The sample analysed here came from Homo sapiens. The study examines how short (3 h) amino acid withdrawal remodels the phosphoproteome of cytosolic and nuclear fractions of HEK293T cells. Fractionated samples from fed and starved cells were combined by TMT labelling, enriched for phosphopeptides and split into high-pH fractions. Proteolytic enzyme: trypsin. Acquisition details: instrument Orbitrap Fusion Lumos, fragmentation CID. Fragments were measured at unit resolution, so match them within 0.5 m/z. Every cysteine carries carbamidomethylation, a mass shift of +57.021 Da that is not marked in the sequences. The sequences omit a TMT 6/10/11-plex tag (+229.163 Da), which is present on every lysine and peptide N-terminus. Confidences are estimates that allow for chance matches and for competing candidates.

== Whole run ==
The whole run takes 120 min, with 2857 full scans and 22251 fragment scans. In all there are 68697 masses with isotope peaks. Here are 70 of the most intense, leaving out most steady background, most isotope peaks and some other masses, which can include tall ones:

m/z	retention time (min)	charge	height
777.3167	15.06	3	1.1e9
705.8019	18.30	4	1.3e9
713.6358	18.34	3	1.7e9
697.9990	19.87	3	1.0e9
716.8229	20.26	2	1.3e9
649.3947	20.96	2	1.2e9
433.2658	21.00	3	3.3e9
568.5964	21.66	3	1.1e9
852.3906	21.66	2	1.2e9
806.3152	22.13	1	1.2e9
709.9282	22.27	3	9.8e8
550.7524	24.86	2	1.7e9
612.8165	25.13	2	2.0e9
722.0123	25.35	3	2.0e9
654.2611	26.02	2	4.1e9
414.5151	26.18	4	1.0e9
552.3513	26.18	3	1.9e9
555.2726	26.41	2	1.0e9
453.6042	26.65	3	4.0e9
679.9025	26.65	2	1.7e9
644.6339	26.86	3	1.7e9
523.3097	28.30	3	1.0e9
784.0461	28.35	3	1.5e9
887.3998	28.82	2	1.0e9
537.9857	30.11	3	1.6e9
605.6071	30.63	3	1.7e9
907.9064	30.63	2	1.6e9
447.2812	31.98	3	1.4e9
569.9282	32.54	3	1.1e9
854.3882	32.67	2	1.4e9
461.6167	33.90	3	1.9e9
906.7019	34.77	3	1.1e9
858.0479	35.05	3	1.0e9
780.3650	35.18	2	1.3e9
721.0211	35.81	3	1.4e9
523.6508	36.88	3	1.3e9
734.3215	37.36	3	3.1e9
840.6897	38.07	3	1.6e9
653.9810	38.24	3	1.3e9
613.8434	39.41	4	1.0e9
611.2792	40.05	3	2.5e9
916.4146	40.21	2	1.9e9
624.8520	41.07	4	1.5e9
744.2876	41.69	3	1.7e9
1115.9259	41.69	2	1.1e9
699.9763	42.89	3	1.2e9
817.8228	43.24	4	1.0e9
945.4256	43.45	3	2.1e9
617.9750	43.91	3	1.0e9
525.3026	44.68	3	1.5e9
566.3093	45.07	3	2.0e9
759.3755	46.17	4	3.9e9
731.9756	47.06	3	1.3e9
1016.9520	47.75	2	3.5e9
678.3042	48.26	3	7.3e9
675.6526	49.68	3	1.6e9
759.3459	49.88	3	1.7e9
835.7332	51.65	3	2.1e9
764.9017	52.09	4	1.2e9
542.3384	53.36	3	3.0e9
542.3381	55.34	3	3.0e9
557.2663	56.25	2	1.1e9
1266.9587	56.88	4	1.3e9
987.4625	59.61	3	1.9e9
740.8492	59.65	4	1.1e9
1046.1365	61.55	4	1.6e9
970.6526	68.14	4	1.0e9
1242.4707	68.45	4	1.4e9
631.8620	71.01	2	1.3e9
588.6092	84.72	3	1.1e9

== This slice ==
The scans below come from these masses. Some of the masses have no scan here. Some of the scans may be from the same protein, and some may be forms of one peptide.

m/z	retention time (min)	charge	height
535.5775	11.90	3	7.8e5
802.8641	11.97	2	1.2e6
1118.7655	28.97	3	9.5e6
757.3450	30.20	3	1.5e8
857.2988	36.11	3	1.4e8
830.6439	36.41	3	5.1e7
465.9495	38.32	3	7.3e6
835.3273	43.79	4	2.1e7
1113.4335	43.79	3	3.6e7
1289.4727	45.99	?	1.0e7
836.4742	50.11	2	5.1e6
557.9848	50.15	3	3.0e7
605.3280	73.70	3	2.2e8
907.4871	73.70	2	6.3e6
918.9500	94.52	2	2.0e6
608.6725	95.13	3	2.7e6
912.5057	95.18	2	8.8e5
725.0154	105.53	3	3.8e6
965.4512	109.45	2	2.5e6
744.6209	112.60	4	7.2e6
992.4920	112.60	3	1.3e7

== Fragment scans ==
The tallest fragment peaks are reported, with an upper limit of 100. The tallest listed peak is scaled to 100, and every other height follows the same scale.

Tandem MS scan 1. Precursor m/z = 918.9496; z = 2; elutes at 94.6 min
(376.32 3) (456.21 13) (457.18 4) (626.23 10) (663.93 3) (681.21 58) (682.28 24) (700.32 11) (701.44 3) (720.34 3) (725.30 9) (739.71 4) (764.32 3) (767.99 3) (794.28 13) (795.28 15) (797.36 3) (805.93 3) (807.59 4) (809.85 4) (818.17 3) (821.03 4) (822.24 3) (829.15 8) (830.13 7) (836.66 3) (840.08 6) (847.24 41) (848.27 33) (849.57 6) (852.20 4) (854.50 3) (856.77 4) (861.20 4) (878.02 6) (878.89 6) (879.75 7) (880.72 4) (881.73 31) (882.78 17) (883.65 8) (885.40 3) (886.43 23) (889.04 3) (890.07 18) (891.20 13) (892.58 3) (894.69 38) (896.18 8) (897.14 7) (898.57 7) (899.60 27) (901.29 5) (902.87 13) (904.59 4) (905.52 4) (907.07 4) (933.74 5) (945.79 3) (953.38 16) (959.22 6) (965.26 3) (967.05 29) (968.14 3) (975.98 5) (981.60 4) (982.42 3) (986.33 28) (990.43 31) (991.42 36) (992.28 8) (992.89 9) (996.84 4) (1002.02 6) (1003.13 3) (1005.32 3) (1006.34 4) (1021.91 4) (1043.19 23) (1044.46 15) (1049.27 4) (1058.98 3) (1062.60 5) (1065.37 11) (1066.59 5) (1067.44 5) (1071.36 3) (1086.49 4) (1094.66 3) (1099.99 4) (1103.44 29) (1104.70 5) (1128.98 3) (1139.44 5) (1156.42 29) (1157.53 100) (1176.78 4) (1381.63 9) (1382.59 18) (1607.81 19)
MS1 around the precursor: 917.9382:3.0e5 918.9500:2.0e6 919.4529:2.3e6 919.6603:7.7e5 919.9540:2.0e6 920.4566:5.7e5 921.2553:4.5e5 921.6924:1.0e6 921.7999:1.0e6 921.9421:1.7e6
Proposed peptide: unknown

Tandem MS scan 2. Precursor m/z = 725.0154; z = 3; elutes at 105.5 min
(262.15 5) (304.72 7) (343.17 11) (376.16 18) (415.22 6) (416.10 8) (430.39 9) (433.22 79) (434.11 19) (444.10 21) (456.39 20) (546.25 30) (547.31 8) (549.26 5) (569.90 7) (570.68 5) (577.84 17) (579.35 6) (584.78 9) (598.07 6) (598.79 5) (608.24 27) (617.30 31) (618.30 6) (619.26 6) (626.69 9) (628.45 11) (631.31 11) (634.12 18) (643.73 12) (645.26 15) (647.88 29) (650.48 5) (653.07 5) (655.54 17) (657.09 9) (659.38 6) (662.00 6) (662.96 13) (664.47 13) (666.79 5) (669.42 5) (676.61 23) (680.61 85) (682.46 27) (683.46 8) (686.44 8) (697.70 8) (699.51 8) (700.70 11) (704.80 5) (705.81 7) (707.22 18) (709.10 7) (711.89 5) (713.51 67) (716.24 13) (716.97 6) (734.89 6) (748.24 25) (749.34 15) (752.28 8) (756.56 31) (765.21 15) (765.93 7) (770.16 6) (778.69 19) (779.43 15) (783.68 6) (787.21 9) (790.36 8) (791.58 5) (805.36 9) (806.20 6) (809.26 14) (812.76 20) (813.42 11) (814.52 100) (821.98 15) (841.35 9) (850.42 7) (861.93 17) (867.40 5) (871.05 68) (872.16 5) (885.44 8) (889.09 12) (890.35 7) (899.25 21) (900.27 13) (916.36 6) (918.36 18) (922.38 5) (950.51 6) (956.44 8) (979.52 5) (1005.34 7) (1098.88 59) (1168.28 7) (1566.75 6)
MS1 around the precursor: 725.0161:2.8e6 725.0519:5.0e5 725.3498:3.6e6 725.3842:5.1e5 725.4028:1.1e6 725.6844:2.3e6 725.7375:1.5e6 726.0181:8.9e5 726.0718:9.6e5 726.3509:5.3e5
Proposed peptide: SSLNSS[+79.9663]PWSGLMALGNSR [moderate, 65%] / SSLNS[+79.9663]SPWSGLMALGNSR [very low, 25%] / SS[+79.9663]LNSSPWSGLMALGNSR [very low, 5%]
From: Dolichyl-diphosphooligosaccharide--protein glycosyltransferase subunit STT3B (STT3B, Q8TCJ2)
Fragment ions, assuming the first: b13++ 814.52, y4 433.22, b14++ 871.05, b11++ 713.51, y6 617.30, y5 546.25, b10-H2O++ 647.88, b10-H3PO4++ 608.24, y7 748.24, b15++ 899.25, y4 13C 434.11, b12++ 778.69, y3 376.16, y9 918.36, b14-H2O++ 861.93, b14-H3PO4++ 821.98, y12++ 645.26, y7 13C 749.34, b13-H3PO4++ 765.21, b11-H3PO4++ 664.47, b9++ 628.45, b4 631.31, b8++ 584.78, b10++ 657.09, b13-H2O++ 805.36, b6 or y16++ 885.44, b16++ 956.44, y5 13C 547.31, y10 1005.34, b15-H2O++ 890.35, b15-H3PO4++ 850.42, y6 13C 618.30, y4-H2O 415.22, b9-H3PO4++ 579.35, y2 262.15, b6-H2O 867.40

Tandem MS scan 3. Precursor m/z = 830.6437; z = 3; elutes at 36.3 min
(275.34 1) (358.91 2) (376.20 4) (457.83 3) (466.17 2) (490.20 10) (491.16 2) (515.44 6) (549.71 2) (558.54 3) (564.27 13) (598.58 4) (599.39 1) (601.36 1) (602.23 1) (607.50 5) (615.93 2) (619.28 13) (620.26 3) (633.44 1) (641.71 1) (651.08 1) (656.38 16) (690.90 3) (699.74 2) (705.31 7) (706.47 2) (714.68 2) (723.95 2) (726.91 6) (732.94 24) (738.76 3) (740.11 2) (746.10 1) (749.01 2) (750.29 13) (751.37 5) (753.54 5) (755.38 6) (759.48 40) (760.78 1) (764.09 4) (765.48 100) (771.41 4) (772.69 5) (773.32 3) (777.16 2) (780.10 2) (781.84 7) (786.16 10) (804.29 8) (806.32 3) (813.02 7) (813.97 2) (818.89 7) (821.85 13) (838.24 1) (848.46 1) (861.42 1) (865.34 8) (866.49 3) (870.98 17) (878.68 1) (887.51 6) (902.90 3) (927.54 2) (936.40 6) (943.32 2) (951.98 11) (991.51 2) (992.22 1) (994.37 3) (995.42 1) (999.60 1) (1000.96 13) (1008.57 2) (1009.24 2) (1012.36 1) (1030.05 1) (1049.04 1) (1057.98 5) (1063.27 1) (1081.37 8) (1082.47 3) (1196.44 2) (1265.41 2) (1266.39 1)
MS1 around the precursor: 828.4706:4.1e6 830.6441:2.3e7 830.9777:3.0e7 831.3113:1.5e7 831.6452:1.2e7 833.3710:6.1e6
Proposed peptide: YRS[+79.9663]S[+79.9663]EDS[+79.9663]DSEDMENK [moderate, 80%] / Y[+79.9663]RS[+79.9663]SEDS[+79.9663]DSEDMENK [very low, 5%] / YRS[+79.9663]S[+79.9663]EDSDS[+79.9663]EDMENK [very low, 5%]
From: Probable ATP-dependent RNA helicase DDX10 (DDX10, Q13206)
Fragment ions, assuming the first: b11++ 870.98, b8-H3PO4++ 656.38, y4 750.29, y3 619.28, b11-H3PO4++ 821.85, b13++ 1000.96, b6++ 564.27, b13-H3PO4++ 951.98, y2 490.20, y7 1081.37, y5 865.34, b8++ 705.31, b12++ 936.40, y11-H3PO4++ 755.38, b14++ 1057.98, y4 13C 751.37, b10-H3PO4++ 764.09, y1 376.20, y10-H3PO4++ 690.90, y7 13C 1082.47, y5 13C 866.49, y6 994.37, b5-H3PO4++ 457.83, y3 13C 620.26, y9-H3PO4 1265.41, y2 13C 491.16, y9-H3PO4 13C 1266.39, y6 13C 995.42

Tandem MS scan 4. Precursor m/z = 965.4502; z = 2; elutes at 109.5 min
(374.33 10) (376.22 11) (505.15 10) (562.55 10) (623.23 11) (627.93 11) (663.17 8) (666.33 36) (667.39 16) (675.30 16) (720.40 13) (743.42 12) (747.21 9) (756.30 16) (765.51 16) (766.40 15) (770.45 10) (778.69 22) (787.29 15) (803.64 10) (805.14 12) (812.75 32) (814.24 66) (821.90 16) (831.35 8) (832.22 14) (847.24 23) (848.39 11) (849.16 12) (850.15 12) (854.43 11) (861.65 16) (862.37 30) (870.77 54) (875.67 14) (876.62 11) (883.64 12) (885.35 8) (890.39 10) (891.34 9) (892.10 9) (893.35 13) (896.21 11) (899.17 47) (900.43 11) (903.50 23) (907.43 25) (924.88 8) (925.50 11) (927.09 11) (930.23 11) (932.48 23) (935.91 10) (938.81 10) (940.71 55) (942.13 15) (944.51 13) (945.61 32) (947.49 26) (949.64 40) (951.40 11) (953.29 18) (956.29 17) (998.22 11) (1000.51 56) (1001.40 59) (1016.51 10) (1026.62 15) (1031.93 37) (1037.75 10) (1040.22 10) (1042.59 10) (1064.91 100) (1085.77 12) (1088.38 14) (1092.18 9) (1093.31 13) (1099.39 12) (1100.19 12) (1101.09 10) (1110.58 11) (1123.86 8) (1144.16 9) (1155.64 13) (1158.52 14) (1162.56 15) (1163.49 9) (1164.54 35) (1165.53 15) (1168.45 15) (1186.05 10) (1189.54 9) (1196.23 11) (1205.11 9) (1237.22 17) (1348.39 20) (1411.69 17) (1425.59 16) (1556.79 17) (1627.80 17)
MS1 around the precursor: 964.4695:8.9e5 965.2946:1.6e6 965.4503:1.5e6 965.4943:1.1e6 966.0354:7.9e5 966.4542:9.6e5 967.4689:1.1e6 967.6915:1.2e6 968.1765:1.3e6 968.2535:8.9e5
Proposed peptide: SSLNS[+79.9663]SPWSGLMALGN [very low, 35%] / SSLNSS[+79.9663]PWSGLMALGN [very low, 30%] / SS[+79.9663]LNSSPWSGLMALGN [very low, 5%]
From: Dolichyl-diphosphooligosaccharide--protein glycosyltransferase subunit STT3B (STT3B, Q8TCJ2), if the peptide is right
Fragment ions, assuming the first: b13 1627.80, b12 1556.79, b11 1425.59, y7 675.30, b8 1168.45, b6-H3PO4 787.29, a2 376.22, y5 505.15, y4 374.33, a5 770.45, b6 885.35

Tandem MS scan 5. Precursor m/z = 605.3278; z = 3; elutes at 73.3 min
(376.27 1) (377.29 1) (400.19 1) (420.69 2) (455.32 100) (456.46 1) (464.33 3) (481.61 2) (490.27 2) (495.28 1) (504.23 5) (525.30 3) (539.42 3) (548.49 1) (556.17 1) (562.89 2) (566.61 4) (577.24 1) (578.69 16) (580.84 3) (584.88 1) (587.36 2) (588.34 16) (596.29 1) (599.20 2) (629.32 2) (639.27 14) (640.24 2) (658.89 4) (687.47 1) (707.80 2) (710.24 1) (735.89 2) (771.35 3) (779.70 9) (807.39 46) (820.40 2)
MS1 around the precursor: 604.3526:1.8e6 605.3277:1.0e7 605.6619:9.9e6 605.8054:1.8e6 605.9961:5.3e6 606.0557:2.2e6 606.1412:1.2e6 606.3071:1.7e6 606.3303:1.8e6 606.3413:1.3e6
Proposed peptide: LFRPPS[+79.9663]PAPAAPGAR [very high, 99%]
From: Threonylcarbamoyl-AMP synthase (YRDC, Q86U90)
Fragment ions: b6-H3PO4++ 455.32, y9 807.39, b8++ 588.34, y7 639.27, b11-H3PO4++ 658.89, b8-H3PO4++ 539.42, b14-H3PO4++ 771.35, y6-NH3 525.30, y7 13C 640.24

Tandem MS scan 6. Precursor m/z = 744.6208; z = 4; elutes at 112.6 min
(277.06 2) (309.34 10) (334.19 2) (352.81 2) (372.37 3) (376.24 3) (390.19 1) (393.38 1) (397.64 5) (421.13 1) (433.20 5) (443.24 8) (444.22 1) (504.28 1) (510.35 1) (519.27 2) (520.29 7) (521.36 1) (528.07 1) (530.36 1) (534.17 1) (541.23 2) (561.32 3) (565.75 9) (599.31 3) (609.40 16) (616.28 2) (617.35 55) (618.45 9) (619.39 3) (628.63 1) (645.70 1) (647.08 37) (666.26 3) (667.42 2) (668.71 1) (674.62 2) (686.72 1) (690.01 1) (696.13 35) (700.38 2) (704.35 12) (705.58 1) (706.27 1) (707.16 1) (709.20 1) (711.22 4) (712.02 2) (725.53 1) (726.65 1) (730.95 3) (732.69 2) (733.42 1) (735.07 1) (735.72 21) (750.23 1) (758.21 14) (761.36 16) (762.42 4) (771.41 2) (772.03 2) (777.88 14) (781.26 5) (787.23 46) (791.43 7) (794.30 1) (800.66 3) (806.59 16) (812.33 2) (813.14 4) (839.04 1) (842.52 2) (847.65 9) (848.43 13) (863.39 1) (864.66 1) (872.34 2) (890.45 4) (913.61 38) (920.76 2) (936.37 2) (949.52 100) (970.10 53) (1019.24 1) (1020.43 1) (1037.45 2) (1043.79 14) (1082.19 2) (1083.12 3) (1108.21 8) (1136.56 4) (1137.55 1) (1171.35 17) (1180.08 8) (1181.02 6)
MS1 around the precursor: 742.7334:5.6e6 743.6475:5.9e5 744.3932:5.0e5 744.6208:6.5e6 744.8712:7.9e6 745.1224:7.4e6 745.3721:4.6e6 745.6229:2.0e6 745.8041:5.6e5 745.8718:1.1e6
Proposed peptide: SGS[+79.9663]PRPTEPTDFLMLFEGSPSGK [high, 90%] / S[+79.9663]GSPRPTEPTDFLMLFEGSPSGK [very low, 10%]
From: Centrosomal protein of 131 kDa (CEP131, Q9UPN4)
Fragment ions, assuming the first: y4 617.35, b15++ 970.10, b14++ 913.61, b19-H2O++ or b19-NH3++ 1171.35, y6 761.36, y20-H2O+++ 806.59, b16++ 1043.79, y5 704.35, y4++ 309.34, b13++ 847.65, y4 13C 618.45, b19++ 1180.08, b3-H3PO4 443.24, b17++ 1108.21, y3 520.29, b12++ 791.43, y2 433.20, b18++ 1136.56, y7 890.45, y6 13C 762.42, y1 376.24, y4-H2O 599.31, y8++ 519.27, y7-H2O 872.34, y3 13C 521.36, b3-H3PO4 13C 444.22

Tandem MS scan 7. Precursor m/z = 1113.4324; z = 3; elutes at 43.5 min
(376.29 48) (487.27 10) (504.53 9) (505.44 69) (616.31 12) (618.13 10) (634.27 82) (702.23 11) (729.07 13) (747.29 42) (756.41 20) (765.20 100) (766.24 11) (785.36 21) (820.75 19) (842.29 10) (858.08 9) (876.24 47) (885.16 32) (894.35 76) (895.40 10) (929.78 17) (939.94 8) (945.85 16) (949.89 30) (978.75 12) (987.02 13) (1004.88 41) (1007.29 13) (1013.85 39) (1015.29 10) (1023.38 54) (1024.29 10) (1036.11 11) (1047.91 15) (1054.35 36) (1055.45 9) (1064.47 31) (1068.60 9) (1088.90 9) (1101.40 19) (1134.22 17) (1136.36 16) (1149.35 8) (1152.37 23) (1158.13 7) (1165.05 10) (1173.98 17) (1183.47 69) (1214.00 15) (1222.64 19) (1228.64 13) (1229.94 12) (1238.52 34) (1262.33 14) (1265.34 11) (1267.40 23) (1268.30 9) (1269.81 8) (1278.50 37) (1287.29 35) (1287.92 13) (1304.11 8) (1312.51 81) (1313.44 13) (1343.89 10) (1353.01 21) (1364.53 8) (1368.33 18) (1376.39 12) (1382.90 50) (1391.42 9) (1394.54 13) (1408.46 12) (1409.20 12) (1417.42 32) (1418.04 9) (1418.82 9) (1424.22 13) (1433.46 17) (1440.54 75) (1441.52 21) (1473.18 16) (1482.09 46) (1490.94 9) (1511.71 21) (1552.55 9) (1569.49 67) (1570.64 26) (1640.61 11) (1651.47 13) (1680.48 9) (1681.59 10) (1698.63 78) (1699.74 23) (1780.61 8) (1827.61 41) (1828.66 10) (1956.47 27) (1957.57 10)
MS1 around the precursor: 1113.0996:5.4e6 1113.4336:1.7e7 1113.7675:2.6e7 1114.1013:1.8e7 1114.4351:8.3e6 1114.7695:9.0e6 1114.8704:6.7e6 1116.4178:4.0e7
Proposed peptide: QDNDT[+79.9663]GNEEQEEEEDDEEEMEEK [very high, 99%]
From: Probable ATP-dependent RNA helicase DDX10 (DDX10, Q13206)
Fragment ions: y4 765.20, y3 634.27, b9 1312.51, b12 1698.63, y5 894.35, b10 1440.54, b8 1183.47, y2 505.44, b11 1569.49, y6 1023.38, y1 376.29, b22++ 1482.09, b13 1827.61, y14++ 1013.85, b19-H2O++ 1278.50, b7 1054.35, b19++ 1287.29, b19-H3PO4++ 1238.52, y12++ 885.16, b21++ 1417.42, y13++ 949.89, b11 13C 1570.64, y8 1267.40, b12 13C 1699.74, y7 1152.37, b10 13C 1441.52, b20++ 1353.01, y10 1511.71, b5-H3PO4 or b11++ 785.36, y10++ 756.41, y11++ 820.75, y21++ or b22-H3PO4++ 1433.46, b18-H3PO4++ 1173.98, b14-H3PO4++ 929.78, b22-H2O++ 1473.18, b18-H2O++ 1214.00, y18++ 1228.64, b9 13C 1313.44, b21-H2O++ 1408.46, b14++ 978.75, y3-H2O 616.31, y20++ 1376.39, y4 13C 766.24, b4 702.23, y11 1640.61, y5 13C 895.40, b13 13C 1828.66, y2-H2O 487.27, b6-H3PO4 842.29, y6 13C 1024.29, b7 13C 1055.45, y8 13C 1268.30, y22++ 1490.94, b17-H2O++ 1149.35, y9-H2O 1364.53, b20-H3PO4++ 1304.11, b17++ 1158.13

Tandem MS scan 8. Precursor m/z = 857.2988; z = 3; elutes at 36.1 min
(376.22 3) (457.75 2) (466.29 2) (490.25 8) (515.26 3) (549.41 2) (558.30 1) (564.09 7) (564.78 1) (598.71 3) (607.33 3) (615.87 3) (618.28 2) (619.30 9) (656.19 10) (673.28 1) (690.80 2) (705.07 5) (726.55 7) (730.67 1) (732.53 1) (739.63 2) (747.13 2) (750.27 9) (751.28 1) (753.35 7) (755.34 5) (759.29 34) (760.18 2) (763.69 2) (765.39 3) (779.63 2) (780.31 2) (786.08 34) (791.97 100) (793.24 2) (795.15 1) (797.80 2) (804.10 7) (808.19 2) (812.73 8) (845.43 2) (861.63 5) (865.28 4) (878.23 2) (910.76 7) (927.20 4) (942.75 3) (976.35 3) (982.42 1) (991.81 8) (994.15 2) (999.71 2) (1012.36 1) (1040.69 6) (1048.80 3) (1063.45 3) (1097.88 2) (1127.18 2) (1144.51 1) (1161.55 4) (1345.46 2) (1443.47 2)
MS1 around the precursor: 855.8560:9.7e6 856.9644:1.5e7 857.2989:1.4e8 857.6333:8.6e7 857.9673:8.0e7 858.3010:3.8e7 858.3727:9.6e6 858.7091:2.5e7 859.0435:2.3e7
Proposed peptide: YRS[+79.9663]S[+79.9663]EDS[+79.9663]DS[+79.9663]EDMENK [very high, 98%]
From: Probable ATP-dependent RNA helicase DDX10 (DDX10, Q13206)
Fragment ions: b8-H3PO4++ 656.19, y3 619.30, y4 750.27, b13-H3PO4++ 991.81, y2 490.25, b11++ 910.76, b10-H3PO4++ 804.10, b11-H3PO4++ 861.63, b8++ 705.07, b12-H3PO4++ 927.20, y7 1161.55, b6-H3PO4++ 515.26, y1 376.22, y7-H3PO4 1063.45, b7-H3PO4++ 598.71, b14-H3PO4++ 1048.80, b14++ 1097.88, b9-H3PO4++ 739.63, b2 549.41, y9-H3PO4 1345.46, y9 1443.47, b3-H3PO4 618.28, y4 13C 751.28, b5 1012.36

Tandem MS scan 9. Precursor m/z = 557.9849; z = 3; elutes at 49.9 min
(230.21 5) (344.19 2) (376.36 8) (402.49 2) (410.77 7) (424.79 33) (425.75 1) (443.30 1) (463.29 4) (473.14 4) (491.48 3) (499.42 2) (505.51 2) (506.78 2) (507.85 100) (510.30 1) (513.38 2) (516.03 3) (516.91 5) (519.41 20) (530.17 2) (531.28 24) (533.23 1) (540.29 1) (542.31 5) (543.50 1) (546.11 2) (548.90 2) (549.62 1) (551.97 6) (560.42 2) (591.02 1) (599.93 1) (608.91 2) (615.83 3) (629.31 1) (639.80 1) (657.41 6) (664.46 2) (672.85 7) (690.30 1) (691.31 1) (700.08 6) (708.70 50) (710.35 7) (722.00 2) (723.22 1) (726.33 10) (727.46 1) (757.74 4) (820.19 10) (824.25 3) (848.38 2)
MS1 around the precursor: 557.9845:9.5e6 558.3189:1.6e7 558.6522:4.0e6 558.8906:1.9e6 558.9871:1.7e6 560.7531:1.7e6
Proposed peptide: NFKPS[+79.9663]PSK [high, 95%]
From: Fanconi anemia group J protein (BRIP1, Q9BX63)
Fragment ions: b5-H3PO4++ 507.85, b3++ 424.79, y5-H3PO4 726.33, y1 376.36, y4-NH3 710.35, y7-H3PO4++ 615.83, b2 491.48, y5 824.25, b3 848.38

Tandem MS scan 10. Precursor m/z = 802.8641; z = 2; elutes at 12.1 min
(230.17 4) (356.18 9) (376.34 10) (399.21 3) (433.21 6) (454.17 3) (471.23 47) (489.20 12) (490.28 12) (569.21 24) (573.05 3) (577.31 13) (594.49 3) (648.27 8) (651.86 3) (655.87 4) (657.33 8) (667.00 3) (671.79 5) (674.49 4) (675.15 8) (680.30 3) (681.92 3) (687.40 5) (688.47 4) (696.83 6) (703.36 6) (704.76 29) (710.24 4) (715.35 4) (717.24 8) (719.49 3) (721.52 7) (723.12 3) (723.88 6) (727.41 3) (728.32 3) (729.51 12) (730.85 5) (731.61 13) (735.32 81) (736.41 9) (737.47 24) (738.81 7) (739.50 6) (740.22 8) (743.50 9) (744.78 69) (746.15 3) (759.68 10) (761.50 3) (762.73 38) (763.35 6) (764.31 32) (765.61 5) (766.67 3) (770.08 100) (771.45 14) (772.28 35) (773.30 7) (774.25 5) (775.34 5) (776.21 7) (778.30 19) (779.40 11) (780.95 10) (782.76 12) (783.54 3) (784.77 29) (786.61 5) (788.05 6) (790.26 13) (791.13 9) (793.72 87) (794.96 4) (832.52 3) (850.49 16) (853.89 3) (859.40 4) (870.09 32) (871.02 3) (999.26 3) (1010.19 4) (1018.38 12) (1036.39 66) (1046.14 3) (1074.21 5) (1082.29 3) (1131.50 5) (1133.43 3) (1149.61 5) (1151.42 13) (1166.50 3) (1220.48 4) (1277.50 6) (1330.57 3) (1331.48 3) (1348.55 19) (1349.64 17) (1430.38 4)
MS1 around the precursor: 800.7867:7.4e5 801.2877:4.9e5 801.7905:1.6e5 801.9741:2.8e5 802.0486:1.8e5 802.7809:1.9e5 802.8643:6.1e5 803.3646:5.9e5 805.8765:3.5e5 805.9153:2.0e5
Proposed peptide: GS[+79.9663]DGEDSASGGK [very high, 99%]
From: Separin (ESPL1, Q14674)
Fragment ions: parent-H2O++ 793.72, y6 735.32, y9 1036.39, b3-H3PO4 471.23, b6-H3PO4 772.28, b6 870.09, b3 569.21, y7 850.49, y4 577.31, y10 1151.42, y3 490.28, y9-H2O 1018.38, y1 376.34, b2-H3PO4 356.18, y6 13C 736.41, b5-H3PO4 657.33, y5 648.27, b6-H3PO4 13C 773.30, y2 433.21, b11-H3PO4 1131.50, b10-H3PO4 1074.21, y11-H3PO4 1220.48, b8-H2O 1010.19, b7-H3PO4 859.40, y10-H2O 1133.43, b2 454.17, b6 13C 871.02

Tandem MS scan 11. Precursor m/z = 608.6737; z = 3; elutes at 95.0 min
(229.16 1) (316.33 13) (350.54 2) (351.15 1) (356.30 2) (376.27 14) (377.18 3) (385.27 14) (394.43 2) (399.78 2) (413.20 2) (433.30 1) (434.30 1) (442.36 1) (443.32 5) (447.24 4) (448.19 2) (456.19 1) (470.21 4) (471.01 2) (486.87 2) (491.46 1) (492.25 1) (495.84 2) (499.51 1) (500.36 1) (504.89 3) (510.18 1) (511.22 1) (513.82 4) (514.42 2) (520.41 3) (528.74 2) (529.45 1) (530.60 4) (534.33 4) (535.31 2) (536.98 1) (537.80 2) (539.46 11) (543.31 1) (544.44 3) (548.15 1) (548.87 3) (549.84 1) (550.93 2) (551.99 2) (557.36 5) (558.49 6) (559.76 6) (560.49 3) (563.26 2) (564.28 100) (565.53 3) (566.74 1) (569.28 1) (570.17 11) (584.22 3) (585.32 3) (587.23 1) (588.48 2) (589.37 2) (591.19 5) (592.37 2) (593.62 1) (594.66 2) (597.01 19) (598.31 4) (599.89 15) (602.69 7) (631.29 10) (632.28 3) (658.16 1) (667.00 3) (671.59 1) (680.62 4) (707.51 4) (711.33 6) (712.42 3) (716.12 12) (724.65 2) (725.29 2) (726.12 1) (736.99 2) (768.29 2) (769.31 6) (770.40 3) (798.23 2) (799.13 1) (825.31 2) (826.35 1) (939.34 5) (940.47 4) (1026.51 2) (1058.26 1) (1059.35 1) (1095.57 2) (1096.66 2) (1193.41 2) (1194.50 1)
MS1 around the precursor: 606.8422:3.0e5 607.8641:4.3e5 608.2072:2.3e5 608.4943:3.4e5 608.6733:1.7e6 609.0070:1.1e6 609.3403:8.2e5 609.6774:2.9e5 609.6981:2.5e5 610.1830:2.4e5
Proposed peptide: LLAALGGNSS[+79.9663]PSAK [very high, 98%]
From: Large ribosomal subunit protein P2 (RPLP2, P05387)
Fragment ions: b11-H3PO4++ 597.01, y1 376.27, y4++ 316.33, b13-H2O++ 716.12, y4 631.29, b5 711.33, y9++ 557.36, y2 447.24, y3 534.33, b8++ 470.21, b9++ 513.82, b4 598.31, y4 13C 632.28, y1 13C 377.18, y8++ 528.74, b10 1193.41, b10-H3PO4 1095.57, y3 13C 535.31, y2 13C 448.19, b10 13C 1194.50

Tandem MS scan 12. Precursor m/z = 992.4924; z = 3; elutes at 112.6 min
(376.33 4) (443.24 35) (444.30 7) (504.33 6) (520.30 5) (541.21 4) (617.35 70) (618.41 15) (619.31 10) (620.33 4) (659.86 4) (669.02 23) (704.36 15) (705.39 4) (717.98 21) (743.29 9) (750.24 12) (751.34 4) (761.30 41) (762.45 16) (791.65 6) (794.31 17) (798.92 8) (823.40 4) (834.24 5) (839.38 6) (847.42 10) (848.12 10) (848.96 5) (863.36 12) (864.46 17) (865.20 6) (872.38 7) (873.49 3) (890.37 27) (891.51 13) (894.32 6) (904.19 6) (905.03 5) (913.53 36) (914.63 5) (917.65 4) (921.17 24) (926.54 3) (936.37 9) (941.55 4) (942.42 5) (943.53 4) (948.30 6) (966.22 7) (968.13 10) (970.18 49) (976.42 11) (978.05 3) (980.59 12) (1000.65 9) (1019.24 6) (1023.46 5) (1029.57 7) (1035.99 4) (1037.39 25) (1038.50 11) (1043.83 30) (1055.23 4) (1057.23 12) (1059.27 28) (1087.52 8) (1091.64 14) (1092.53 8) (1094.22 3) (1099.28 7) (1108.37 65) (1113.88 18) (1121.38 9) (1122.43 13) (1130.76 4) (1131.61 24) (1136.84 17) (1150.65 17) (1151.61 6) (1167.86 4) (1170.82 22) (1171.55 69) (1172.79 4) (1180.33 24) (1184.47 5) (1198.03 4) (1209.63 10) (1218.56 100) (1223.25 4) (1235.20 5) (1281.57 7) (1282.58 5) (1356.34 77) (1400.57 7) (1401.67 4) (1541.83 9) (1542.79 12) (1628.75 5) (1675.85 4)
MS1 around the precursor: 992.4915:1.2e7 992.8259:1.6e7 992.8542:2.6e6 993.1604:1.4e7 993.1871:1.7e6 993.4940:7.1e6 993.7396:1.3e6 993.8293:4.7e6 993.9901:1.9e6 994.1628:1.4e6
Same neutral mass as scan 6, in a different charge state and at about the same time. Shared peaks include that scan's b18++, b19++, y1, y3, y4, y5, y6 and y7.
Proposed peptide: SGS[+79.9663]PRPTEPTDFLMLFEGSPSGK [high, 90%] / S[+79.9663]GSPRPTEPTDFLMLFEGSPSGK [very low, 5%]
From: Centrosomal protein of 131 kDa (CEP131, Q9UPN4)
Fragment ions, assuming the first: b9 or y20++ 1218.56, y4 617.35, b17++ 1108.37, b15++ 970.18, y6 761.30, b14++ 913.53, b3-H3PO4 443.24, b16++ 1043.83, b17-H3PO4++ 1059.27, y7 890.37, y8 1037.39, b19++ 1180.33, b15-H3PO4++ 921.17, b11-H3PO4++ 669.02, b11++ 717.98, b18++ 1136.84, b5 794.31, b14-H3PO4++ 864.46, y9 1150.65, y6 13C 762.45, y4 13C 618.41, y5 704.36, y18++ 1091.64, a6 863.36, y8 13C 1038.50, b13++ 848.12, b8 1121.38, y6-H2O 743.29, y12 1541.83, b18-H3PO4++ 1087.52, b13-H3PO4++ 798.92, y7-H2O 872.38, b3-H3PO4 13C 444.30, y10 1281.57, y9 13C 1151.61, b7-H3PO4 894.32, y3 520.30, y10 13C 1282.58, b8-H3PO4 1023.46, b3 541.21, y5 13C 705.39, b21-H3PO4++ 1223.25, y1 376.33, y7-H2O 13C 873.49

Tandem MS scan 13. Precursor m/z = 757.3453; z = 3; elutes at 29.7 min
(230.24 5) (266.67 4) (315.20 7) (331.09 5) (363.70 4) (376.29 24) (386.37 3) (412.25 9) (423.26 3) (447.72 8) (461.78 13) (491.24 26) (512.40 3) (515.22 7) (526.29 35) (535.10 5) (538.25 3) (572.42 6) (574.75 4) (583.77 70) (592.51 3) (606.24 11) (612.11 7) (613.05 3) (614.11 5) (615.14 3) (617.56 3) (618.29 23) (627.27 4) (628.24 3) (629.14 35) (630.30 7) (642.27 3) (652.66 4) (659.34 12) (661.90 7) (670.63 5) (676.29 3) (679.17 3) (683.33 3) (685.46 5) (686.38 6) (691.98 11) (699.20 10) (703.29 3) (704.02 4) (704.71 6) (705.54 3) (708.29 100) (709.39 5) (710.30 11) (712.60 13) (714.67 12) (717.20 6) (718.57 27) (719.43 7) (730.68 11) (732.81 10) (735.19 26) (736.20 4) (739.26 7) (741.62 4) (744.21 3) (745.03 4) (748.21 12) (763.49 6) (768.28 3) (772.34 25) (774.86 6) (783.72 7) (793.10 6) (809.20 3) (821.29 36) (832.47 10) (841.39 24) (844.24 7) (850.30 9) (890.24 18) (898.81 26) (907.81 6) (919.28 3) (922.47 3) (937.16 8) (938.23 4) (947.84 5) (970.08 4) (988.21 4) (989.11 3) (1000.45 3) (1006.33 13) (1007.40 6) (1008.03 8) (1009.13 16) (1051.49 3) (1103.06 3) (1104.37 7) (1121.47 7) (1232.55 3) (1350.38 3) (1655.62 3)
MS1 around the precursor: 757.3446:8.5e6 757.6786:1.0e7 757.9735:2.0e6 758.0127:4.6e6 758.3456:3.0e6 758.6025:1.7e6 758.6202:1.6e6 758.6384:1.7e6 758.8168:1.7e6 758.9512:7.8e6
Proposed peptide: RENPPVEDS[+79.9663]SDEDDK [moderate, 70%] / RENPPVEDSS[+79.9663]DEDDK [very low, 25%]
From: Dolichyl-diphosphooligosaccharide--protein glycosyltransferase subunit STT3B (STT3B, Q8TCJ2)
Fragment ions, assuming the first: b4-H2O 708.29, b8++ 583.77, y12++ 821.29, b3 629.14, b7++ 526.29, y4 735.19, y2 491.24, b14-H3PO4++ 898.81, y12-H3PO4++ 772.34, b13-H3PO4++ 841.39, y1 376.29, b9-H3PO4++ 618.29, b13++ 890.24, y7-H3PO4 1006.33, b6++ 461.78, y3 606.24, y5 850.30, b5++ 412.25, b3 13C 630.30, b10-H3PO4++ 661.90, y7 1104.37, y8-H3PO4 1121.47, b12-H3PO4++ 783.72, b2 515.22, y7-H3PO4 13C 1007.40, b14++ 947.84, y4 13C 736.20, b11++ 768.28, b6 922.47, b1 386.37, b7 1051.49

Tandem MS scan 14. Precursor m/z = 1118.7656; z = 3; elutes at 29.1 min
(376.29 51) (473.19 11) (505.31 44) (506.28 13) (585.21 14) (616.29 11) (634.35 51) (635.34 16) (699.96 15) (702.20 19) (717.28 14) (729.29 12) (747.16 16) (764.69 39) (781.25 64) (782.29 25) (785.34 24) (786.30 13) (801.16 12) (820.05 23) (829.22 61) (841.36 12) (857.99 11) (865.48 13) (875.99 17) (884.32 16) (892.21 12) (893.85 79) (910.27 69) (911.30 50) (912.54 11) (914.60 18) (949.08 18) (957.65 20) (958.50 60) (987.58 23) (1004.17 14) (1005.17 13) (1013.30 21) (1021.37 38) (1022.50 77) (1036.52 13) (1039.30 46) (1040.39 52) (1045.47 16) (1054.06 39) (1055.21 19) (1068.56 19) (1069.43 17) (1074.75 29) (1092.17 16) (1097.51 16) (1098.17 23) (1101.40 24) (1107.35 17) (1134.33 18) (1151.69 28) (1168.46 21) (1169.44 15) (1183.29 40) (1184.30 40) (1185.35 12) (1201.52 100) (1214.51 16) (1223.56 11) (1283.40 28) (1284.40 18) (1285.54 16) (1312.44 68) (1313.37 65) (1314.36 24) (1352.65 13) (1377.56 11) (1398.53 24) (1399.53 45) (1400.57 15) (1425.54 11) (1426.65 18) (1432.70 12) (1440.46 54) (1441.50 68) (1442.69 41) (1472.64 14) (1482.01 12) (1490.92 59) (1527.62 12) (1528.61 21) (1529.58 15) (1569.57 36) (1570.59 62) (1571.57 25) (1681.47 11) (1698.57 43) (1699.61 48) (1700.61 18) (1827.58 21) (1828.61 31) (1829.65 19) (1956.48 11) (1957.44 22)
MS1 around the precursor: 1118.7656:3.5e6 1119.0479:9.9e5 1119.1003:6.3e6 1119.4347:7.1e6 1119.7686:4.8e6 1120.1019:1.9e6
Against scan 7, this peptide measures about 16.00 Da heavier. Shared peaks include that scan's b9, b10, b11, b12, b13, y1, y2 and y3. Shifted by that mass, divided by the ion's charge: that scan's b21++ to 1425.54, y4 to 781.25, y5 to 910.27, y6 to 1039.30, y7 to 1168.46.
Proposed peptide: QDNDT[+79.9663]GNEEQEEEEDDEEEM[+15.9949]EEK [very high, 99%]
From: Probable ATP-dependent RNA helicase DDX10 (DDX10, Q13206)
Fragment ions: y12++ 893.85, y5 910.27, b9 1312.44, y21++ 1441.50, b9 13C 1313.37, y4 781.25, y11++ 829.22, b10 1440.46, y3 634.35, y1 376.29, y5 13C 911.30, b12 13C 1699.61, y6 1039.30, y2 505.31, b12 1698.57, b8 1183.29, b11 1569.57, y8 1283.40, y4 13C 782.29, y9 1398.53, b5-H3PO4 or b11++ 785.34, b15-H3PO4++ 987.58, b13 1827.58, y7 1168.46, b4 702.20, b13++ 914.60, y8 13C 1284.40, y3 13C 635.34, y7 13C 1169.44, y9++ 699.96, b15++ 1036.52, b13-H3PO4++ 865.48, y2 13C 506.28, y10 1527.62, b12-H3PO4++ 801.16, b14 1956.48, b21++ 1425.54, y3-H2O 616.29, b2 473.19

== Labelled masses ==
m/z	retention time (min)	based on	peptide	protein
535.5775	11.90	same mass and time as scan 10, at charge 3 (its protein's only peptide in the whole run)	GS[+79.9663]DGEDSASGGK	ESPL1 (rests on one peptide)
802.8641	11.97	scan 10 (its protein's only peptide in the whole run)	GS[+79.9663]DGEDSASGGK	ESPL1 (rests on one peptide)
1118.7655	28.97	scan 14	QDNDT[+79.9663]GNEEQEEEEDDEEEM[+15.9949]EEK	DDX10
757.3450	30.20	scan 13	RENPPVEDS[+79.9663]SDEDDK (site uncertain)	STT3B
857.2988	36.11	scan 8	YRS[+79.9663]S[+79.9663]EDS[+79.9663]DS[+79.9663]EDMENK	DDX10
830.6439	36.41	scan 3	YRS[+79.9663]S[+79.9663]EDS[+79.9663]DSEDMENK (site uncertain)	DDX10
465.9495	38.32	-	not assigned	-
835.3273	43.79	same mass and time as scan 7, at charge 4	QDNDT[+79.9663]GNEEQEEEEDDEEEMEEK	DDX10
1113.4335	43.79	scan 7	QDNDT[+79.9663]GNEEQEEEEDDEEEMEEK	DDX10
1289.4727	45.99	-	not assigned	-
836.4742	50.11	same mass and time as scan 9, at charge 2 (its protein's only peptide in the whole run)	NFKPS[+79.9663]PSK	BRIP1 (rests on one peptide)
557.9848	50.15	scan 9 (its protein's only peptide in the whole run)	NFKPS[+79.9663]PSK	BRIP1 (rests on one peptide)
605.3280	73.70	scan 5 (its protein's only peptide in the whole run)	LFRPPS[+79.9663]PAPAAPGAR	YRDC (rests on one peptide)
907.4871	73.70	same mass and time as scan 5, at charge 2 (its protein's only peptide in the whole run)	LFRPPS[+79.9663]PAPAAPGAR	YRDC (rests on one peptide)
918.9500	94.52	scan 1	not assigned	-
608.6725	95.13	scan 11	LLAALGGNSS[+79.9663]PSAK	RPLP2
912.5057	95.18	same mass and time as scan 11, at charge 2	LLAALGGNSS[+79.9663]PSAK	RPLP2
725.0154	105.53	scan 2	SSLNSS[+79.9663]PWSGLMALGNSR (site uncertain)	STT3B
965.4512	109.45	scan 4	SSLNS[+79.9663]SPWSGLMALGN (only a guess)	STT3B, if the peptide is right
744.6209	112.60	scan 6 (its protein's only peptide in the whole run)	SGS[+79.9663]PRPTEPTDFLMLFEGSPSGK (site uncertain)	CEP131 (rests on one peptide)
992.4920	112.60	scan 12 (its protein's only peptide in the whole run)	SGS[+79.9663]PRPTEPTDFLMLFEGSPSGK (site uncertain)	CEP131 (rests on one peptide)

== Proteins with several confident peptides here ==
- Scans 2 and 13: 2 peptides of Dolichyl-diphosphooligosaccharide--protein glycosyltransferase subunit STT3B (STT3B, Q8TCJ2). These scans cover residues 13-30 and 490-504 of its 826 residues. Scan 4 may belong here too.
- Scans 3, 7, 8 and 14: 2 peptides of Probable ATP-dependent RNA helicase DDX10 (DDX10, Q13206). These scans cover residues 573-595 and 801-815 of its 875 residues.